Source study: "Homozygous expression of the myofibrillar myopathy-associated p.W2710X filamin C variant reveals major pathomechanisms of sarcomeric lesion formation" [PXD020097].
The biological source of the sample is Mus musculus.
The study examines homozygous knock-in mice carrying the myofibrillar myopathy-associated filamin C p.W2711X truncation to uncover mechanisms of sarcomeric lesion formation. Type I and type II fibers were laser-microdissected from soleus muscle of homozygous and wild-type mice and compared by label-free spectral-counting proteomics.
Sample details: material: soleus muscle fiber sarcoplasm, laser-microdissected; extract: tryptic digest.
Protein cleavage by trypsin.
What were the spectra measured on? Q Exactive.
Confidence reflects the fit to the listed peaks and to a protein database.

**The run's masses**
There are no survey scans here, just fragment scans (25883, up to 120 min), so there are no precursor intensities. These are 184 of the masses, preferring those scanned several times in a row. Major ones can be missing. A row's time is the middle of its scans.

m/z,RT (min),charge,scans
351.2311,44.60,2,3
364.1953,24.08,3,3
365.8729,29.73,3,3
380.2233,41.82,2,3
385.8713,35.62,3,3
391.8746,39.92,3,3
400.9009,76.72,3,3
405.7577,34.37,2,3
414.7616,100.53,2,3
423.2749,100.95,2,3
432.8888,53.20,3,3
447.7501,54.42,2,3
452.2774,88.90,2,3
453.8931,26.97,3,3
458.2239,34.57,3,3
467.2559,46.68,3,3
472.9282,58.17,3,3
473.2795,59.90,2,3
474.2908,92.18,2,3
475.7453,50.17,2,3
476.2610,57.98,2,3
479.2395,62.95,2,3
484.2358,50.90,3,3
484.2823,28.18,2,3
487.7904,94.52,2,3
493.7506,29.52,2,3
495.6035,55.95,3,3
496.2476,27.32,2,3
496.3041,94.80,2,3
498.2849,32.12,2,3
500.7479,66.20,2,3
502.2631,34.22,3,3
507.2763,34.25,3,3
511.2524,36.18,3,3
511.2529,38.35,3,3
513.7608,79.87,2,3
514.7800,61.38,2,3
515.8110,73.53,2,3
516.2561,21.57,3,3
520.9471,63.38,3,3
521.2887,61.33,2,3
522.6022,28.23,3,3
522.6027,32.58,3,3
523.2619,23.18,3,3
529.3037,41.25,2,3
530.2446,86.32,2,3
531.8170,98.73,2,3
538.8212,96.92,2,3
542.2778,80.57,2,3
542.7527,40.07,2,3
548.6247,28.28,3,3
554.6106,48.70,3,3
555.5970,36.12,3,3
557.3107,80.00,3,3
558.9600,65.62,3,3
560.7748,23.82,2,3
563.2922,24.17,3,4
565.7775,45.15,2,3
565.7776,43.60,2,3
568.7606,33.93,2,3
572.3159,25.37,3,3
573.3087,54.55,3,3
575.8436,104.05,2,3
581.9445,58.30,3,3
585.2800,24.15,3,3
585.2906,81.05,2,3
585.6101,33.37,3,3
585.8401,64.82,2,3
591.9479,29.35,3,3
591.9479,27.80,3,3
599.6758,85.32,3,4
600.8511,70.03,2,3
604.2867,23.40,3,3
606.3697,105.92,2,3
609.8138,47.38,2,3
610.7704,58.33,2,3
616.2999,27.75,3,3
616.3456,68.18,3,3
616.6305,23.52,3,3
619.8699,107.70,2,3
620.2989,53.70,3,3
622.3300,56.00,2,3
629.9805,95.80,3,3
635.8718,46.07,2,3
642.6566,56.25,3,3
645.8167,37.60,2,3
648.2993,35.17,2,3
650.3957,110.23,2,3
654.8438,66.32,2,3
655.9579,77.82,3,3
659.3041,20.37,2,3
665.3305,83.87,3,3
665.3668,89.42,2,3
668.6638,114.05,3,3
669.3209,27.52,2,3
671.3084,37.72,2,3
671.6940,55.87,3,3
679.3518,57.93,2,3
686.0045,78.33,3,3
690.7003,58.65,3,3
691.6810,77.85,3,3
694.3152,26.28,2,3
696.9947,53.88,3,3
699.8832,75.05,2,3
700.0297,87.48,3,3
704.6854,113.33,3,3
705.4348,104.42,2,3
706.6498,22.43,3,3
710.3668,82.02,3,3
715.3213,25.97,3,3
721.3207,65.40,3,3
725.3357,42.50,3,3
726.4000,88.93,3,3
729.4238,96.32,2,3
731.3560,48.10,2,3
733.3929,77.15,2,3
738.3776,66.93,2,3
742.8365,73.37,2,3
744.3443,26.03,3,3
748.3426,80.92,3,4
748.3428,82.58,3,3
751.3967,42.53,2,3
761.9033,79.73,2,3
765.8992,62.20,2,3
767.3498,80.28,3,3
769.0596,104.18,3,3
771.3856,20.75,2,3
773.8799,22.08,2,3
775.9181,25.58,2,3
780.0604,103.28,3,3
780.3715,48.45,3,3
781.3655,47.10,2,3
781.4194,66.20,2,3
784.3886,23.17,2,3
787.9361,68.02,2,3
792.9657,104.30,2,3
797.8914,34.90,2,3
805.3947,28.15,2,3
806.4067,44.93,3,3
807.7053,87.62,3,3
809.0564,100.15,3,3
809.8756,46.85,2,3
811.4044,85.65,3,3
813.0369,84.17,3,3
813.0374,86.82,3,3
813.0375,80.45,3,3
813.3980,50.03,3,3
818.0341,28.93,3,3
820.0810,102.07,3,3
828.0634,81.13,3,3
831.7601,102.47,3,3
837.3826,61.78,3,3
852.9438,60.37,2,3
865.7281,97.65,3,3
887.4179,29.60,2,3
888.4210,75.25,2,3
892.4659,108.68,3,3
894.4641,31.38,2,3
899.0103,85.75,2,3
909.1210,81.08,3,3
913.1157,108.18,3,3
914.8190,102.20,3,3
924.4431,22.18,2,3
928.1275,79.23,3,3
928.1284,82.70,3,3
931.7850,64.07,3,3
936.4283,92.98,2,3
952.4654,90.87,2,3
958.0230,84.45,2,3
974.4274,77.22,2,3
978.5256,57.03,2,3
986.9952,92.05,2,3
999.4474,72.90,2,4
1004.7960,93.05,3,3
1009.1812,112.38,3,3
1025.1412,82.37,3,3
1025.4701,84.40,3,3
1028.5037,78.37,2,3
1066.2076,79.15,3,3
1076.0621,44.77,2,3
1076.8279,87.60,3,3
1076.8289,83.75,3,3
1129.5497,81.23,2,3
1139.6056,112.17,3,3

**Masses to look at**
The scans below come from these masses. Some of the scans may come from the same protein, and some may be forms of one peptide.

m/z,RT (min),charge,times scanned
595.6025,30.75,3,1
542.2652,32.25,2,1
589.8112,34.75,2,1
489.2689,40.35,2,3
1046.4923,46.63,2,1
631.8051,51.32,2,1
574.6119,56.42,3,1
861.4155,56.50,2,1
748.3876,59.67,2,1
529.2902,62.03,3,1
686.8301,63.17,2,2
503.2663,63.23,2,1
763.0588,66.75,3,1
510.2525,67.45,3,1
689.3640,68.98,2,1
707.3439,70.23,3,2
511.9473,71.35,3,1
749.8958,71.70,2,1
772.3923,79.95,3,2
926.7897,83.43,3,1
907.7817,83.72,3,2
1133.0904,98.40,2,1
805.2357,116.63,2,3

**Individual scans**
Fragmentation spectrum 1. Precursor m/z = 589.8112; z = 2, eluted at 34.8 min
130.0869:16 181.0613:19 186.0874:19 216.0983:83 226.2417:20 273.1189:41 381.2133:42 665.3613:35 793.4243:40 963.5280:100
Peak labels:
m/z 130.0869: y1-NH3
m/z 186.0874: int QG
m/z 216.0983: b2
m/z 273.1189: b3
m/z 381.2133: y3
m/z 665.3613: y6
m/z 793.4243: y7
m/z 963.5280: y9
Shortlist:
1. SQGLQNAVAYK	99%

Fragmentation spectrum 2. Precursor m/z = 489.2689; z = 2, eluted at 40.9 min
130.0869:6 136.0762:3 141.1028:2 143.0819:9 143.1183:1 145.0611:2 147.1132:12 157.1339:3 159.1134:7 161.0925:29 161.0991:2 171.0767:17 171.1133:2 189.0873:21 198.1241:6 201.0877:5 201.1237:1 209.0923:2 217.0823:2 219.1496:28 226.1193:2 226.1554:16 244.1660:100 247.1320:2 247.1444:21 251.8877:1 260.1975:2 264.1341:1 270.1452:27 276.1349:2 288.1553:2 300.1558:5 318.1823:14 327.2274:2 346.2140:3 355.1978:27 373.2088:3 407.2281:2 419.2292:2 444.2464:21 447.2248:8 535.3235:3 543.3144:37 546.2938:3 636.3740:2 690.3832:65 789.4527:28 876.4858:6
Peak labels:
m/z 130.0869: y1-NH3
m/z 143.1183: int VA-CO
m/z 147.1132: y1
m/z 161.0925: a2
m/z 171.0767: b2-H2O
m/z 171.1133: int VA
m/z 189.0873: b2
m/z 201.0877: int AE
m/z 219.1496: int VF-CO
m/z 226.1554: y2-H2O
m/z 244.1660: y2
m/z 247.1444: int VF
m/z 270.1452: b3-H2O
m/z 288.1553: b3
m/z 300.1558: int VAE
m/z 318.1823: int FVA
m/z 346.2140: int VFV
m/z 355.1978: y3-H2O
m/z 373.2088: y3
m/z 444.2464: y4
m/z 447.2248: int FVAE
m/z 543.3144: y5
m/z 690.3832: y6
m/z 789.4527: y7
m/z 876.4858: y8
Shortlist:
1. TSVFVAEPK	99%

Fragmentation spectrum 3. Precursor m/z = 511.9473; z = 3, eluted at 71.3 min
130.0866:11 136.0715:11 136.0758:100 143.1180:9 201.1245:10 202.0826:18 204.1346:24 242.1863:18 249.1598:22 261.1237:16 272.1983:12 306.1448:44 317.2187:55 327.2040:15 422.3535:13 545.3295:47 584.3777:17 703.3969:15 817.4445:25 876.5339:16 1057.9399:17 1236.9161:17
Peak labels: no assignments
Shortlist: not identified

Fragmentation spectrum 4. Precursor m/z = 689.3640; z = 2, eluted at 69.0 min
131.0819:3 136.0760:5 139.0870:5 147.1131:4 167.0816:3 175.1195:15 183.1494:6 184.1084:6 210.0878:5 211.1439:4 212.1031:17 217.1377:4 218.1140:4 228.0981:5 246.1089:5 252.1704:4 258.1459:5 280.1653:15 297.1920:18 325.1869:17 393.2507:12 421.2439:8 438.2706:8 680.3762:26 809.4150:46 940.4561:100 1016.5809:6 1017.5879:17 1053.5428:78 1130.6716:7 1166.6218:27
Peak labels:
m/z 136.0760: immonium Y
m/z 175.1195: y1
m/z 183.1494: int PI-CO
m/z 184.1084: a2
m/z 211.1439: int PI
m/z 212.1031: b2
m/z 297.1920: a3
m/z 325.1869: b3
m/z 438.2706: b4
m/z 680.3762: y5
m/z 809.4150: y6
m/z 940.4561: y7
m/z 1053.5428: y8
m/z 1166.6218: y9
Shortlist:
1. (+57.02)-GPILMELQTYR	65%
2. none of these	35%

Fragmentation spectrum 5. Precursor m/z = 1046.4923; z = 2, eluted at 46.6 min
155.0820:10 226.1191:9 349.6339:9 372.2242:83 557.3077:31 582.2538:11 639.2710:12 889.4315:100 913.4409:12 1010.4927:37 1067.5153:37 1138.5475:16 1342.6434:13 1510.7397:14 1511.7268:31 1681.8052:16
Peak labels:
m/z 155.0820: int GP
m/z 226.1191: int QP
m/z 372.2242: y4
m/z 557.3077: y6
m/z 582.2538: b7
m/z 889.4315: y20++
m/z 913.4409: y10
m/z 1010.4927: y11
m/z 1067.5153: y12
m/z 1138.5475: y13
m/z 1342.6434: y15
m/z 1510.7397: y17
Shortlist:
1. GEAGPP(+15.99)GPAGFAGPP(+15.99)GADGQPGAK	35%
2. none of these	65%

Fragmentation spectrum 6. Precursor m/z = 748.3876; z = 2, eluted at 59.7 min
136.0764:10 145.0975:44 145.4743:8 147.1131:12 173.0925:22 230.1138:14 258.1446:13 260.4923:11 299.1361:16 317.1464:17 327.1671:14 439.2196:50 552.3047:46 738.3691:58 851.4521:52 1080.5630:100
Peak labels:
m/z 136.0764: immonium Y
m/z 145.0975: a2
m/z 147.1131: y1
m/z 173.0925: b2
m/z 230.1138: int TQ
m/z 258.1446: y2-H2O
m/z 299.1361: b4-H2O
m/z 317.1464: b4
m/z 439.2196: y3
m/z 552.3047: y4
m/z 738.3691: y6
m/z 851.4521: y7
m/z 1080.5630: y9
Shortlist:
1. TASGVTQLADIYEK	98%

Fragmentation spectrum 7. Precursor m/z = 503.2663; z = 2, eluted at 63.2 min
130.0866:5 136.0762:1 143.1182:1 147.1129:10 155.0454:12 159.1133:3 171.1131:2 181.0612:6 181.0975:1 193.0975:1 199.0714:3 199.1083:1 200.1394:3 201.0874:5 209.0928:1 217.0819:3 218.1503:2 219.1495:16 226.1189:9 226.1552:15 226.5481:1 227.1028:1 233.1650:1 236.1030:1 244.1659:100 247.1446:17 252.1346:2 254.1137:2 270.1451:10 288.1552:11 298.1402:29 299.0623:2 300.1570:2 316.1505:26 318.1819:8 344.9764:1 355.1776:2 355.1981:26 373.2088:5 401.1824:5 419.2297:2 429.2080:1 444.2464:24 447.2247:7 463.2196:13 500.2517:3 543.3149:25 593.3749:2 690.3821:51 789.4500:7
Relative to scan 2, the neutral mass is about 27.99 Da heavier. The peaks in common include scan 2's y1, y2, y3, y4, y5, y6 and y7. Shifted by that mass: scan 2's b2 to 217.0819, b3 to 316.1505.
Peak labels:
m/z 130.0866: y1-NH3
m/z 143.1182: int VA-CO
m/z 147.1129: y1
m/z 171.1131: int VA
m/z 199.0714: b2-H2O
m/z 199.1083: int EP-CO
m/z 201.0874: int AE
m/z 209.0928: int EP-H2O
m/z 217.0819: b2
m/z 219.1495: int VF-CO
m/z 226.1552: y2-H2O
m/z 227.1028: int EP
m/z 244.1659: y2
m/z 247.1446: int VF
m/z 288.1552: a3
m/z 298.1402: b3-H2O
m/z 300.1570: int VAE
m/z 316.1505: b3
m/z 318.1819: int FVA
m/z 355.1981: y3-H2O
m/z 373.2088: y3
m/z 444.2464: y4
m/z 447.2247: int FVAE
m/z 463.2196: b4
m/z 543.3149: y5
m/z 690.3821: y6
m/z 789.4500: y7
Shortlist:
1. (+27.99)-TSVFVAEPK	85%
2. none of these	15%

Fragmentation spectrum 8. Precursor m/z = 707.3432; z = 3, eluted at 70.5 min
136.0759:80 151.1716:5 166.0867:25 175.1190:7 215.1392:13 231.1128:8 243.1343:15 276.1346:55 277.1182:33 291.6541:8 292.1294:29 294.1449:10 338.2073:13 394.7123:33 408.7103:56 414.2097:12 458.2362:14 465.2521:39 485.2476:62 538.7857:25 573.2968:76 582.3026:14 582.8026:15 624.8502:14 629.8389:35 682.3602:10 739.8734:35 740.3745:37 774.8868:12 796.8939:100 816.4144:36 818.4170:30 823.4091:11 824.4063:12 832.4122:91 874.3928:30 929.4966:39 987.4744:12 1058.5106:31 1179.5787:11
Peak labels:
m/z 136.0759: immonium Y
m/z 166.0867: y1
m/z 276.1346: y2-H2O
m/z 277.1182: y2-NH3
m/z 291.6541: b5++
m/z 292.1294: int YQ
m/z 294.1449: y2
m/z 408.7103: b7++
m/z 414.2097: b3
m/z 465.2521: b8++
m/z 485.2476: b4
m/z 538.7857: b9++
m/z 573.2968: b10-H2O++
m/z 582.3026: b5
m/z 629.8389: b11-H2O++
m/z 682.3602: b12++
m/z 739.8734: b13++
m/z 740.3745: b13++ M+1
m/z 796.8939: b14++
m/z 816.4144: b7
m/z 823.4091: b15-H2O++
m/z 832.4122: b15++
m/z 929.4966: b8
Shortlist:
1. RQEAPPHIFSISDNAYQF	99%

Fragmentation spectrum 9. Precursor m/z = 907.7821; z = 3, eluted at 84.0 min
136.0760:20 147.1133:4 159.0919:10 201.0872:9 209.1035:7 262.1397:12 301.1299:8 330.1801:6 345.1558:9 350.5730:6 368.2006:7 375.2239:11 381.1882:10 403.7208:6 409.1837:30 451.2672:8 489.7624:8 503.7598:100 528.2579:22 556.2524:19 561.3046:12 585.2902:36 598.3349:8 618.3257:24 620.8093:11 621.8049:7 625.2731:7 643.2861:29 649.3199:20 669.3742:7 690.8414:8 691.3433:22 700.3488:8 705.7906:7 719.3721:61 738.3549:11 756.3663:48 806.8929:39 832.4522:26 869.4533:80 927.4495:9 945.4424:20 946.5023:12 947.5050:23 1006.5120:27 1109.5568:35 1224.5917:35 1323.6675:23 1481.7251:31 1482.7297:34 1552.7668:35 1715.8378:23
Peak labels:
m/z 136.0760: immonium Y
m/z 147.1133: y1
m/z 159.0919: immonium W
m/z 201.0872: b2
m/z 209.1035: int AH
m/z 262.1397: y2
m/z 301.1299: int HY
m/z 345.1558: int TGW
m/z 375.2239: y3
m/z 381.1882: a4
m/z 409.1837: b4
m/z 451.2672: int SLIH
m/z 503.7598: b9++
m/z 528.2579: a5
m/z 556.2524: b5
m/z 561.3046: y4
m/z 585.2902: b10++
m/z 618.3257: y5
m/z 620.8093: b11++
m/z 625.2731: b6-H2O
m/z 643.2861: b6
m/z 649.3199: b12++
m/z 690.8414: b13-H2O++
m/z 719.3721: y6
m/z 738.3549: b7-H2O
m/z 756.3663: b7
m/z 806.8929: b15++
m/z 832.4522: y7
m/z 869.4533: b8
m/z 945.4424: b17++
m/z 946.5023: y8
m/z 1006.5120: b9
m/z 1109.5568: y9
m/z 1224.5917: y10
m/z 1323.6675: y11
m/z 1481.7251: y13
m/z 1482.7297: y13 M+1
m/z 1552.7668: y14
m/z 1715.8378: y15
Shortlist:
1. AEAHFSLIHYAGTVDYNITGWLDK	99%

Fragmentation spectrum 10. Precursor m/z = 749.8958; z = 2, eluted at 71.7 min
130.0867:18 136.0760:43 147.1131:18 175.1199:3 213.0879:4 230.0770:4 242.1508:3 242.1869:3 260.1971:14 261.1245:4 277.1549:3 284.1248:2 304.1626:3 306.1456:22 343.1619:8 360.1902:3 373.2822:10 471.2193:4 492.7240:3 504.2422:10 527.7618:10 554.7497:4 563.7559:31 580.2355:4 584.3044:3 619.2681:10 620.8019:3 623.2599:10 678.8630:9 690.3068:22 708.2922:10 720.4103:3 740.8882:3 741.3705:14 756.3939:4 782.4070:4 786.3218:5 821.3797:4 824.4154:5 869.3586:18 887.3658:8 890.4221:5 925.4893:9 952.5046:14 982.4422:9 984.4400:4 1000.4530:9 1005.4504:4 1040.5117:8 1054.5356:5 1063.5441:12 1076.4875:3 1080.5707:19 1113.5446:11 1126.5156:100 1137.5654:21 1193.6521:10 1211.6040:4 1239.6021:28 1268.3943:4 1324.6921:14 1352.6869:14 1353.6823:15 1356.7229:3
Peak labels:
m/z 130.0867: y1-NH3
m/z 136.0760: immonium Y
m/z 147.1131: y1
m/z 242.1508: int LQ
m/z 242.1869: y2-H2O
m/z 260.1971: y2
m/z 277.1549: int YL
m/z 306.1456: b3
m/z 373.2822: y3
m/z 678.8630: y12++
m/z 740.8882: precursor-H2O++
m/z 782.4070: y7
m/z 952.5046: y9
m/z 1063.5441: y10-NH3
m/z 1080.5707: y10
m/z 1126.5156: b11
m/z 1193.6521: y11
m/z 1211.6040: a12
m/z 1239.6021: b12
m/z 1324.6921: a13
m/z 1352.6869: b13
m/z 1353.6823: b13 M+1
m/z 1356.7229: y12
Shortlist:
1. AAYLQGLNSADLLK with a sodium ion in place of a proton (+21.982 Da); the site is not settled	90%

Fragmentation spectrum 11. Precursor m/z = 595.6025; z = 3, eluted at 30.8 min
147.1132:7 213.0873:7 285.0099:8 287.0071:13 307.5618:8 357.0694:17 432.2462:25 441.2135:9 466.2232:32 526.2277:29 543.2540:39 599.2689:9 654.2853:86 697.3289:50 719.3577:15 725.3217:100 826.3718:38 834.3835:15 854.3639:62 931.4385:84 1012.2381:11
Peak labels:
m/z 147.1132: y1
m/z 213.0873: int PD
m/z 432.2462: y4
m/z 466.2232: y9++
m/z 526.2277: b4
m/z 543.2540: int REEQ
m/z 599.2689: int PDGTEV
m/z 654.2853: b5
m/z 697.3289: a6
m/z 719.3577: y7
m/z 725.3217: b6
m/z 826.3718: a7
m/z 834.3835: y8
m/z 854.3639: b7
m/z 931.4385: y9
Shortlist:
1. (-17.03)-QREEQAEPDGTEVADK	99%

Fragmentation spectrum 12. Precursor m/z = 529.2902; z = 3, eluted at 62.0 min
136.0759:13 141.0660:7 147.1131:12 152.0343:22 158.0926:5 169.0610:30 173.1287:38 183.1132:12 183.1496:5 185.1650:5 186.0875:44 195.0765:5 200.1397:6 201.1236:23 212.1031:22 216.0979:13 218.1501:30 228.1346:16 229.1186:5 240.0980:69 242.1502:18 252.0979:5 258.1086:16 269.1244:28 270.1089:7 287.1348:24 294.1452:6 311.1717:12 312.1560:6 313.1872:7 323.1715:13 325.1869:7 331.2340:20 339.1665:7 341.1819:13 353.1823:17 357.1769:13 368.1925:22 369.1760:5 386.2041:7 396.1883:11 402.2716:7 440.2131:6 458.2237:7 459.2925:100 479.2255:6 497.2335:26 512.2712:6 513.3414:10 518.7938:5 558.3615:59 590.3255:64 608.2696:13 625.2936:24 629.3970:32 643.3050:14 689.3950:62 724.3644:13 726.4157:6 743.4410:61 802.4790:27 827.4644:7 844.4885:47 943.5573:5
Peak labels:
m/z 147.1131: y1
m/z 158.0926: a2
m/z 169.0610: b2-NH3
m/z 186.0875: b2
m/z 200.1397: y2-H2O
m/z 201.1236: y2-NH3
m/z 216.0979: int TN
m/z 218.1501: y2
m/z 228.1346: int QV
m/z 229.1186: int VE
m/z 240.0980: int EQ-H2O
m/z 242.1502: int GAL
m/z 258.1086: int EQ
m/z 269.1244: b3-H2O
m/z 270.1089: b3-NH3
m/z 287.1348: b3
m/z 313.1872: int GALA
m/z 331.2340: y3
m/z 339.1665: int VEQ-H2O
m/z 357.1769: int VEQ
m/z 368.1925: b4-H2O
m/z 369.1760: b4-NH3
m/z 386.2041: b4
m/z 402.2716: y4
m/z 458.2237: int QTVE
m/z 459.2925: y5
m/z 497.2335: b5-H2O
m/z 558.3615: y6
m/z 625.2936: b6-H2O
m/z 629.3970: y7
m/z 643.3050: b6
m/z 724.3644: b7-H2O
m/z 726.4157: y8-NH3
m/z 743.4410: y8
m/z 827.4644: y9-NH3
m/z 844.4885: y9
m/z 943.5573: y10
Shortlist:
1. GQTVEQVTNAVGALAK	99%

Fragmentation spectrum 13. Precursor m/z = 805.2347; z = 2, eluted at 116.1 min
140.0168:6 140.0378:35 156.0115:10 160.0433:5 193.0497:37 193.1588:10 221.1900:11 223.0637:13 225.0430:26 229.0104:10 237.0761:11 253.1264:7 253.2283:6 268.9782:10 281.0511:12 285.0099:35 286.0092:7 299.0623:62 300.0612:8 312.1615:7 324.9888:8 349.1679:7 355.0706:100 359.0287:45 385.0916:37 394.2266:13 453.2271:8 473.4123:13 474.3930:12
Peak labels: no assignments
Shortlist: no confident match

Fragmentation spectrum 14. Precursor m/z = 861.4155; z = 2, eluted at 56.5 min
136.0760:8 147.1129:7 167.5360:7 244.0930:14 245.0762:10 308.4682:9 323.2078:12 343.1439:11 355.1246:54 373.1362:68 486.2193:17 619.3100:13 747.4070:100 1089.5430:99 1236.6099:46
Peak labels:
m/z 136.0760: immonium Y
m/z 147.1129: y1
m/z 244.0930: int DQ
m/z 245.0762: b2
m/z 323.2078: int PPK
m/z 343.1439: int PMN
m/z 355.1246: b3-H2O
m/z 373.1362: b3
m/z 486.2193: b4
m/z 747.4070: y6
m/z 1089.5430: y9
m/z 1236.6099: y10
Shortlist:
1. EDQIFPMNPPKYDK	90%

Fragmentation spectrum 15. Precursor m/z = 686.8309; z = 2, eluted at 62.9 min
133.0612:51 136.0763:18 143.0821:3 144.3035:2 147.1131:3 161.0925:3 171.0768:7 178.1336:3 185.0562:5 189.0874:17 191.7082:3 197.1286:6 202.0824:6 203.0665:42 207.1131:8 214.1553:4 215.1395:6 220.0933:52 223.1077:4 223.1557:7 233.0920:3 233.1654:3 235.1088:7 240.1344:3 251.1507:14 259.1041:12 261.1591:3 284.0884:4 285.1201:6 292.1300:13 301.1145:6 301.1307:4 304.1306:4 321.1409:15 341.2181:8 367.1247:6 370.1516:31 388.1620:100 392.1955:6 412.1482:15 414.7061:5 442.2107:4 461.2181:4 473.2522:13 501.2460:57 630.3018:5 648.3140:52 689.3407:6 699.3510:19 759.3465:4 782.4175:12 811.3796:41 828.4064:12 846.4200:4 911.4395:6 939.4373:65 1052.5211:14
Peak labels:
m/z 133.0612: y1
m/z 136.0763: immonium Y
m/z 161.0925: int TS-CO
m/z 171.0768: int TS-H2O
m/z 189.0874: int TS
m/z 197.1286: int IT-H2O
m/z 202.0824: y2-H2O
m/z 203.0665: y2-NH3
m/z 215.1395: int IT
m/z 220.0933: y2
m/z 223.1077: a2
m/z 223.1557: int HI-CO
m/z 233.0920: b2-H2O
m/z 233.1654: int IF-CO
m/z 251.1507: int HI
m/z 261.1591: int IF
m/z 292.1300: int YQ
m/z 301.1307: int YH
m/z 321.1409: y3
m/z 370.1516: b3-H2O
m/z 388.1620: b3
m/z 461.2181: b7-H2O++
m/z 473.2522: a4
m/z 501.2460: b4
m/z 630.3018: b5-H2O
m/z 648.3140: b5
m/z 811.3796: b6
m/z 911.4395: a7
m/z 939.4373: b7
m/z 1052.5211: b8
Shortlist:
1. SYHIFYQITSN	99%

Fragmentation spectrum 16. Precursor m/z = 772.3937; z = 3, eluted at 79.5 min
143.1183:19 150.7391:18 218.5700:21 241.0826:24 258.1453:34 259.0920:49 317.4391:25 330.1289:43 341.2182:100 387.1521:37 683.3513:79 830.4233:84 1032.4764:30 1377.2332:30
Peak labels:
m/z 241.0826: b2-H2O
m/z 258.1453: int KE
m/z 259.0920: b2
m/z 330.1289: b3
m/z 341.2182: y3
m/z 387.1521: b4
m/z 683.3513: y6
m/z 830.4233: y7
Shortlist:
1. (+27.99)-TEAGATLTVKEDQIFPMNPPK	40%
2. none of these	60%

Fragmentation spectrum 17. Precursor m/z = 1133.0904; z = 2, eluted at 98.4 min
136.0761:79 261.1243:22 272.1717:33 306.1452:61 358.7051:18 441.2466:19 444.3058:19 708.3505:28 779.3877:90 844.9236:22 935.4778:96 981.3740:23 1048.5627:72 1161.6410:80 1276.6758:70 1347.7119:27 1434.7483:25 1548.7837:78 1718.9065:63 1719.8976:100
Relative to scan 10, this peptide measures about 766.39 Da heavier. Shared peaks include scan 10's b3. Shifted by that mass: scan 10's y7 to 1548.7837 (y13 here), y9 to 1718.9065 (y15 here).
Peak labels:
m/z 136.0761: immonium Y
m/z 261.1243: int YP
m/z 272.1717: y2
m/z 306.1452: b3
m/z 708.3505: y5
m/z 779.3877: y6
m/z 935.4778: y7
m/z 1048.5627: y8
m/z 1161.6410: y9
m/z 1276.6758: y10
m/z 1347.7119: y11
m/z 1434.7483: y12
m/z 1548.7837: y13
m/z 1718.9065: y15
m/z 1719.8976: y15 M+1
Shortlist:
1. AAYLQGLNSADLLK(+27.99)ALC(+57.02)YPR	90%

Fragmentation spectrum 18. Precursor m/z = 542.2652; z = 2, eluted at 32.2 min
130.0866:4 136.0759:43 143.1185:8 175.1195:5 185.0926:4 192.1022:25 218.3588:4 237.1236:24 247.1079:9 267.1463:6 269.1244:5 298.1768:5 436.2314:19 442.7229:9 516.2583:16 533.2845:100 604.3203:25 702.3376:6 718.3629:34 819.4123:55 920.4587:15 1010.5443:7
Peak labels:
m/z 136.0759: immonium Y
m/z 175.1195: y1
m/z 237.1236: a2
m/z 247.1079: b2-H2O
m/z 267.1463: y5++
m/z 436.2314: y4
m/z 516.2583: y5-NH3
m/z 533.2845: y5
m/z 604.3203: y6
m/z 718.3629: y7
m/z 819.4123: y8
m/z 920.4587: y9
Shortlist:
1. YTTNAPGGFR	99%

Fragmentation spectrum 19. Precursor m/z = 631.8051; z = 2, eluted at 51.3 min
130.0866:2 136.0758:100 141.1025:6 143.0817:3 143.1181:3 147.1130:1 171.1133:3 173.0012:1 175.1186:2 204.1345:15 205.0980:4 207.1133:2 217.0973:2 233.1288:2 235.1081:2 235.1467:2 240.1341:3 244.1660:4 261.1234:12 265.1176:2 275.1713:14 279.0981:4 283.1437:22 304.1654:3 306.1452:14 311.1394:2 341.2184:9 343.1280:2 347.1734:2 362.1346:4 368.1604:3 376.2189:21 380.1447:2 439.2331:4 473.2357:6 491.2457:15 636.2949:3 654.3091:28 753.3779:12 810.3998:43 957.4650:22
Peak labels: no assignments
Shortlist: no reliable match

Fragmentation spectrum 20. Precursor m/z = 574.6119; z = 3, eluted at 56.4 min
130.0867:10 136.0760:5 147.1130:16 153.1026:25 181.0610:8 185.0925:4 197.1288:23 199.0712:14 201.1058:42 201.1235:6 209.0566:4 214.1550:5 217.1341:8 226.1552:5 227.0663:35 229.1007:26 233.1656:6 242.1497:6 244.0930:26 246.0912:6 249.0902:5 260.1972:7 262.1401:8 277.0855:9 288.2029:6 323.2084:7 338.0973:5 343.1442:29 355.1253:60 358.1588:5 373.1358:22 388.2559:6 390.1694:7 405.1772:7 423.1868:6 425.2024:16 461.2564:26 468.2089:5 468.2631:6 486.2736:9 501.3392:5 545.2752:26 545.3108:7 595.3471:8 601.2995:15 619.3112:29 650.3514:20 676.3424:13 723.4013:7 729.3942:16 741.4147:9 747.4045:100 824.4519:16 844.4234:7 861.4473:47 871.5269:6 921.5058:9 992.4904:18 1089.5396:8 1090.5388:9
Same neutral mass as scan 14, in a different charge state and at about the same time. Recurring here: scan 14's b3, y1, y6 and y9.
Peak labels:
m/z 130.0867: y1-NH3
m/z 136.0760: immonium Y
m/z 147.1130: y1
m/z 201.1058: int PM-CO
m/z 214.1550: int QI-CO
m/z 226.1552: int PK
m/z 227.0663: b2-H2O
m/z 229.1007: int PM
m/z 242.1497: int QI
m/z 244.0930: int DQ
m/z 246.0912: int MN
m/z 262.1401: y2
m/z 323.2084: int PPK
m/z 343.1442: int PMN
m/z 355.1253: b3-H2O
m/z 373.1358: b3
m/z 425.2024: y3
m/z 468.2089: b4-H2O
m/z 486.2736: int QIFP
m/z 545.2752: y9++
m/z 601.2995: int PPKYD
m/z 650.3514: y5
m/z 729.3942: y6-H2O
m/z 747.4045: y6
m/z 844.4234: y7-NH3
m/z 861.4473: y7
m/z 992.4904: y8
m/z 1089.5396: y9
m/z 1090.5388: y9 M+1
Shortlist:
1. EDQIFPMNPPKYDK	99%

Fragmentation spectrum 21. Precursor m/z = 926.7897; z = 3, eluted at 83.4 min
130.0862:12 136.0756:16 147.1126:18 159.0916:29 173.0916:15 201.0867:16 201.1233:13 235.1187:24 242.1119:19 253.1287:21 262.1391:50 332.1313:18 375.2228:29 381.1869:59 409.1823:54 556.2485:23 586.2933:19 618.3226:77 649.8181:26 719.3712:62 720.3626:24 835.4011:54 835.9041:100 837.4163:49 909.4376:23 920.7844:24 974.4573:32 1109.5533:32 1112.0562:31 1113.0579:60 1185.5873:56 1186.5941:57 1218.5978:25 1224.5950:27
Peak labels:
m/z 130.0862: y1-NH3
m/z 136.0756: immonium Y
m/z 147.1126: y1
m/z 159.0916: immonium W
m/z 173.0916: a2
m/z 201.0867: b2
m/z 201.1233: int SL
m/z 262.1391: y2
m/z 375.2228: y3
m/z 381.1869: a4
m/z 409.1823: b4
m/z 556.2485: b5
m/z 618.3226: y5
m/z 719.3712: y6
m/z 835.4011: b15++
m/z 835.9041: b15++ M+1
m/z 920.7844: precursor-H2O+++
m/z 1109.5533: y9
m/z 1112.0562: y19++
m/z 1185.5873: y20++
m/z 1224.5950: y10
Shortlist:
1. AEAHFSLIH(+57.02)YAGTVDYNITGWLDK	30%
2. none of these	70%

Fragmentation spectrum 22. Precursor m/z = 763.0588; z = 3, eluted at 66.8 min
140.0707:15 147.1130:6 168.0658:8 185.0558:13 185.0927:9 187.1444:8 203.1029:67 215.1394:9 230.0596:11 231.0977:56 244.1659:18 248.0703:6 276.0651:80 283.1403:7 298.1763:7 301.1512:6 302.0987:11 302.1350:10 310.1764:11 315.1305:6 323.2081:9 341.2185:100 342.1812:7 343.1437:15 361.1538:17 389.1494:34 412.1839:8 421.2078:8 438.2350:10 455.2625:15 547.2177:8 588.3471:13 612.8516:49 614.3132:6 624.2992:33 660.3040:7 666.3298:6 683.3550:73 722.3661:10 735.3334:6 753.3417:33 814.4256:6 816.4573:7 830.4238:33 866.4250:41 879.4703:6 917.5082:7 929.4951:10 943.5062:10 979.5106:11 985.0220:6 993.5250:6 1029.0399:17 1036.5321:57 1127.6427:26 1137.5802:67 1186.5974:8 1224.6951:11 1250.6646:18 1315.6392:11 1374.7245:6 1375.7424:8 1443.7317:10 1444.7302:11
Peak labels:
m/z 147.1130: y1
m/z 187.1444: int TL-CO
m/z 203.1029: a2
m/z 215.1394: int TL
m/z 231.0977: b2
m/z 244.1659: y2
m/z 301.1512: int AGAT
m/z 302.1350: b3
m/z 323.2081: y3-H2O
m/z 341.2185: y3
m/z 342.1812: y6++
m/z 343.1437: int PMN
m/z 412.1839: b5-H2O
m/z 438.2350: y4-NH3
m/z 455.2625: y4
m/z 666.3298: y6-NH3
m/z 683.3550: y6
m/z 722.3661: y12++
m/z 830.4238: y7
m/z 929.4951: y16++
m/z 943.5062: y8
m/z 993.5250: y18++
m/z 1029.0399: y19++
m/z 1186.5974: y10
m/z 1315.6392: y11
m/z 1443.7317: y12
m/z 1444.7302: y12 M+1
Shortlist:
1. TEAGATLTVKEDQIFPMNPPK	99%

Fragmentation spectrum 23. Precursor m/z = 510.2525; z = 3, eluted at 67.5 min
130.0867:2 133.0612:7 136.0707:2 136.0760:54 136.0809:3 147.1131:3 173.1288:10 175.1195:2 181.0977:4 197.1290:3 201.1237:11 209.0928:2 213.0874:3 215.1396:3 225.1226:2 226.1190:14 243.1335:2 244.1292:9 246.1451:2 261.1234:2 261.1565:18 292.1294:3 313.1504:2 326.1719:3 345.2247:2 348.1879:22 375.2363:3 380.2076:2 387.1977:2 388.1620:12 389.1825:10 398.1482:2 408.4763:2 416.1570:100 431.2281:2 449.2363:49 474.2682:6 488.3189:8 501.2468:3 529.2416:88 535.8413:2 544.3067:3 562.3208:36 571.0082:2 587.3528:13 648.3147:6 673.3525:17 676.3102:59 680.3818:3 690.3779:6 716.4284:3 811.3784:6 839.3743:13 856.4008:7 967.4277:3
Peak labels:
m/z 130.0867: y1-NH3
m/z 136.0760: immonium Y
m/z 147.1131: y1
m/z 197.1290: int IT-H2O
m/z 215.1396: int IT
m/z 225.1226: y4++
m/z 244.1292: y2-NH3
m/z 261.1565: y2
m/z 292.1294: int YQ
m/z 348.1879: y3
m/z 388.1620: a3
m/z 398.1482: b3-H2O
m/z 416.1570: b3
m/z 431.2281: y4-H2O
m/z 449.2363: y4
m/z 501.2468: a4
m/z 529.2416: b4
m/z 544.3067: y5-H2O
m/z 562.3208: y5
m/z 648.3147: a5
m/z 673.3525: y6-NH3
m/z 676.3102: b5
m/z 690.3779: y6
m/z 811.3784: a6
m/z 839.3743: b6
m/z 967.4277: b7
Shortlist:
1. (+27.99)-SYHIFYQITSNK	85%
2. none of these	15%

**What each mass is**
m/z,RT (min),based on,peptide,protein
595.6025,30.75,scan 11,(-17.03)-QREEQAEPDGTEVADK,Myh2 (or a close relative)
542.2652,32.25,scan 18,YTTNAPGGFR,Synpo
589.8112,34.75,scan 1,SQGLQNAVAYK,Nrap
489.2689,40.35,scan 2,TSVFVAEPK,Myh2 (or a close relative)
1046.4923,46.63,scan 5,GEAGPP(+15.99)GPAGFAGPP(+15.99)GADGQPGAK (only a guess),"Col1a1, if the peptide is right"
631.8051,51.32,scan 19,unknown,-
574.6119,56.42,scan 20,EDQIFPMNPPKYDK,Myh2
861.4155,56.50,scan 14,EDQIFPMNPPKYDK,Myh2
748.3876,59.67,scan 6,TASGVTQLADIYEK,Cacna2d1
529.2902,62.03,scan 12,GQTVEQVTNAVGALAK,Myh2
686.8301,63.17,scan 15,SYHIFYQITSN,Myh2 (or a close relative)
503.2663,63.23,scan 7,(+27.99)-TSVFVAEPK,Myh2 (or a close relative)
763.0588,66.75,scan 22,TEAGATLTVKEDQIFPMNPPK,Myh2
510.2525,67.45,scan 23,(+27.99)-SYHIFYQITSNK,Myh2 (or a close relative)
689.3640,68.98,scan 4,(+57.02)-GPILMELQTYR (uncertain),"Pdha1, if the peptide is right"
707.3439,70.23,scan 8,RQEAPPHIFSISDNAYQF,Myh2 (or a close relative)
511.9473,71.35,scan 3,unknown,-
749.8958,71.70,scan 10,AAYLQGLNSADLLK + a sodium ion in place of a proton (+21.982 Da) (site open),Myh2
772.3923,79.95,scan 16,(+27.99)-TEAGATLTVKEDQIFPMNPPK (only a guess),"Myh2, if the peptide is right"
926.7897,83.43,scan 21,AEAHFSLIH(+57.02)YAGTVDYNITGWLDK (only a guess),"Myh2, if the peptide is right"
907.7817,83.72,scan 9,AEAHFSLIHYAGTVDYNITGWLDK,Myh2
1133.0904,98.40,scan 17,AAYLQGLNSADLLK(+27.99)ALC(+57.02)YPR,Myh2
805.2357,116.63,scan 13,unknown,-

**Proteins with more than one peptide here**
- Scans 2, 7, 8, 9, 10, 11, 12, 14, 15, 17, 20, 22 and 23: 11 peptides of Myosin-2 (Myh2, G3UW82). These scans cover residues 36-44, 64-87, 148-165, 285-296, 371-406, 417-432 and 576-599 of its 1942 residues. 5 of the peptides could also come from a close relative. Scans 16 and 21 may belong here too.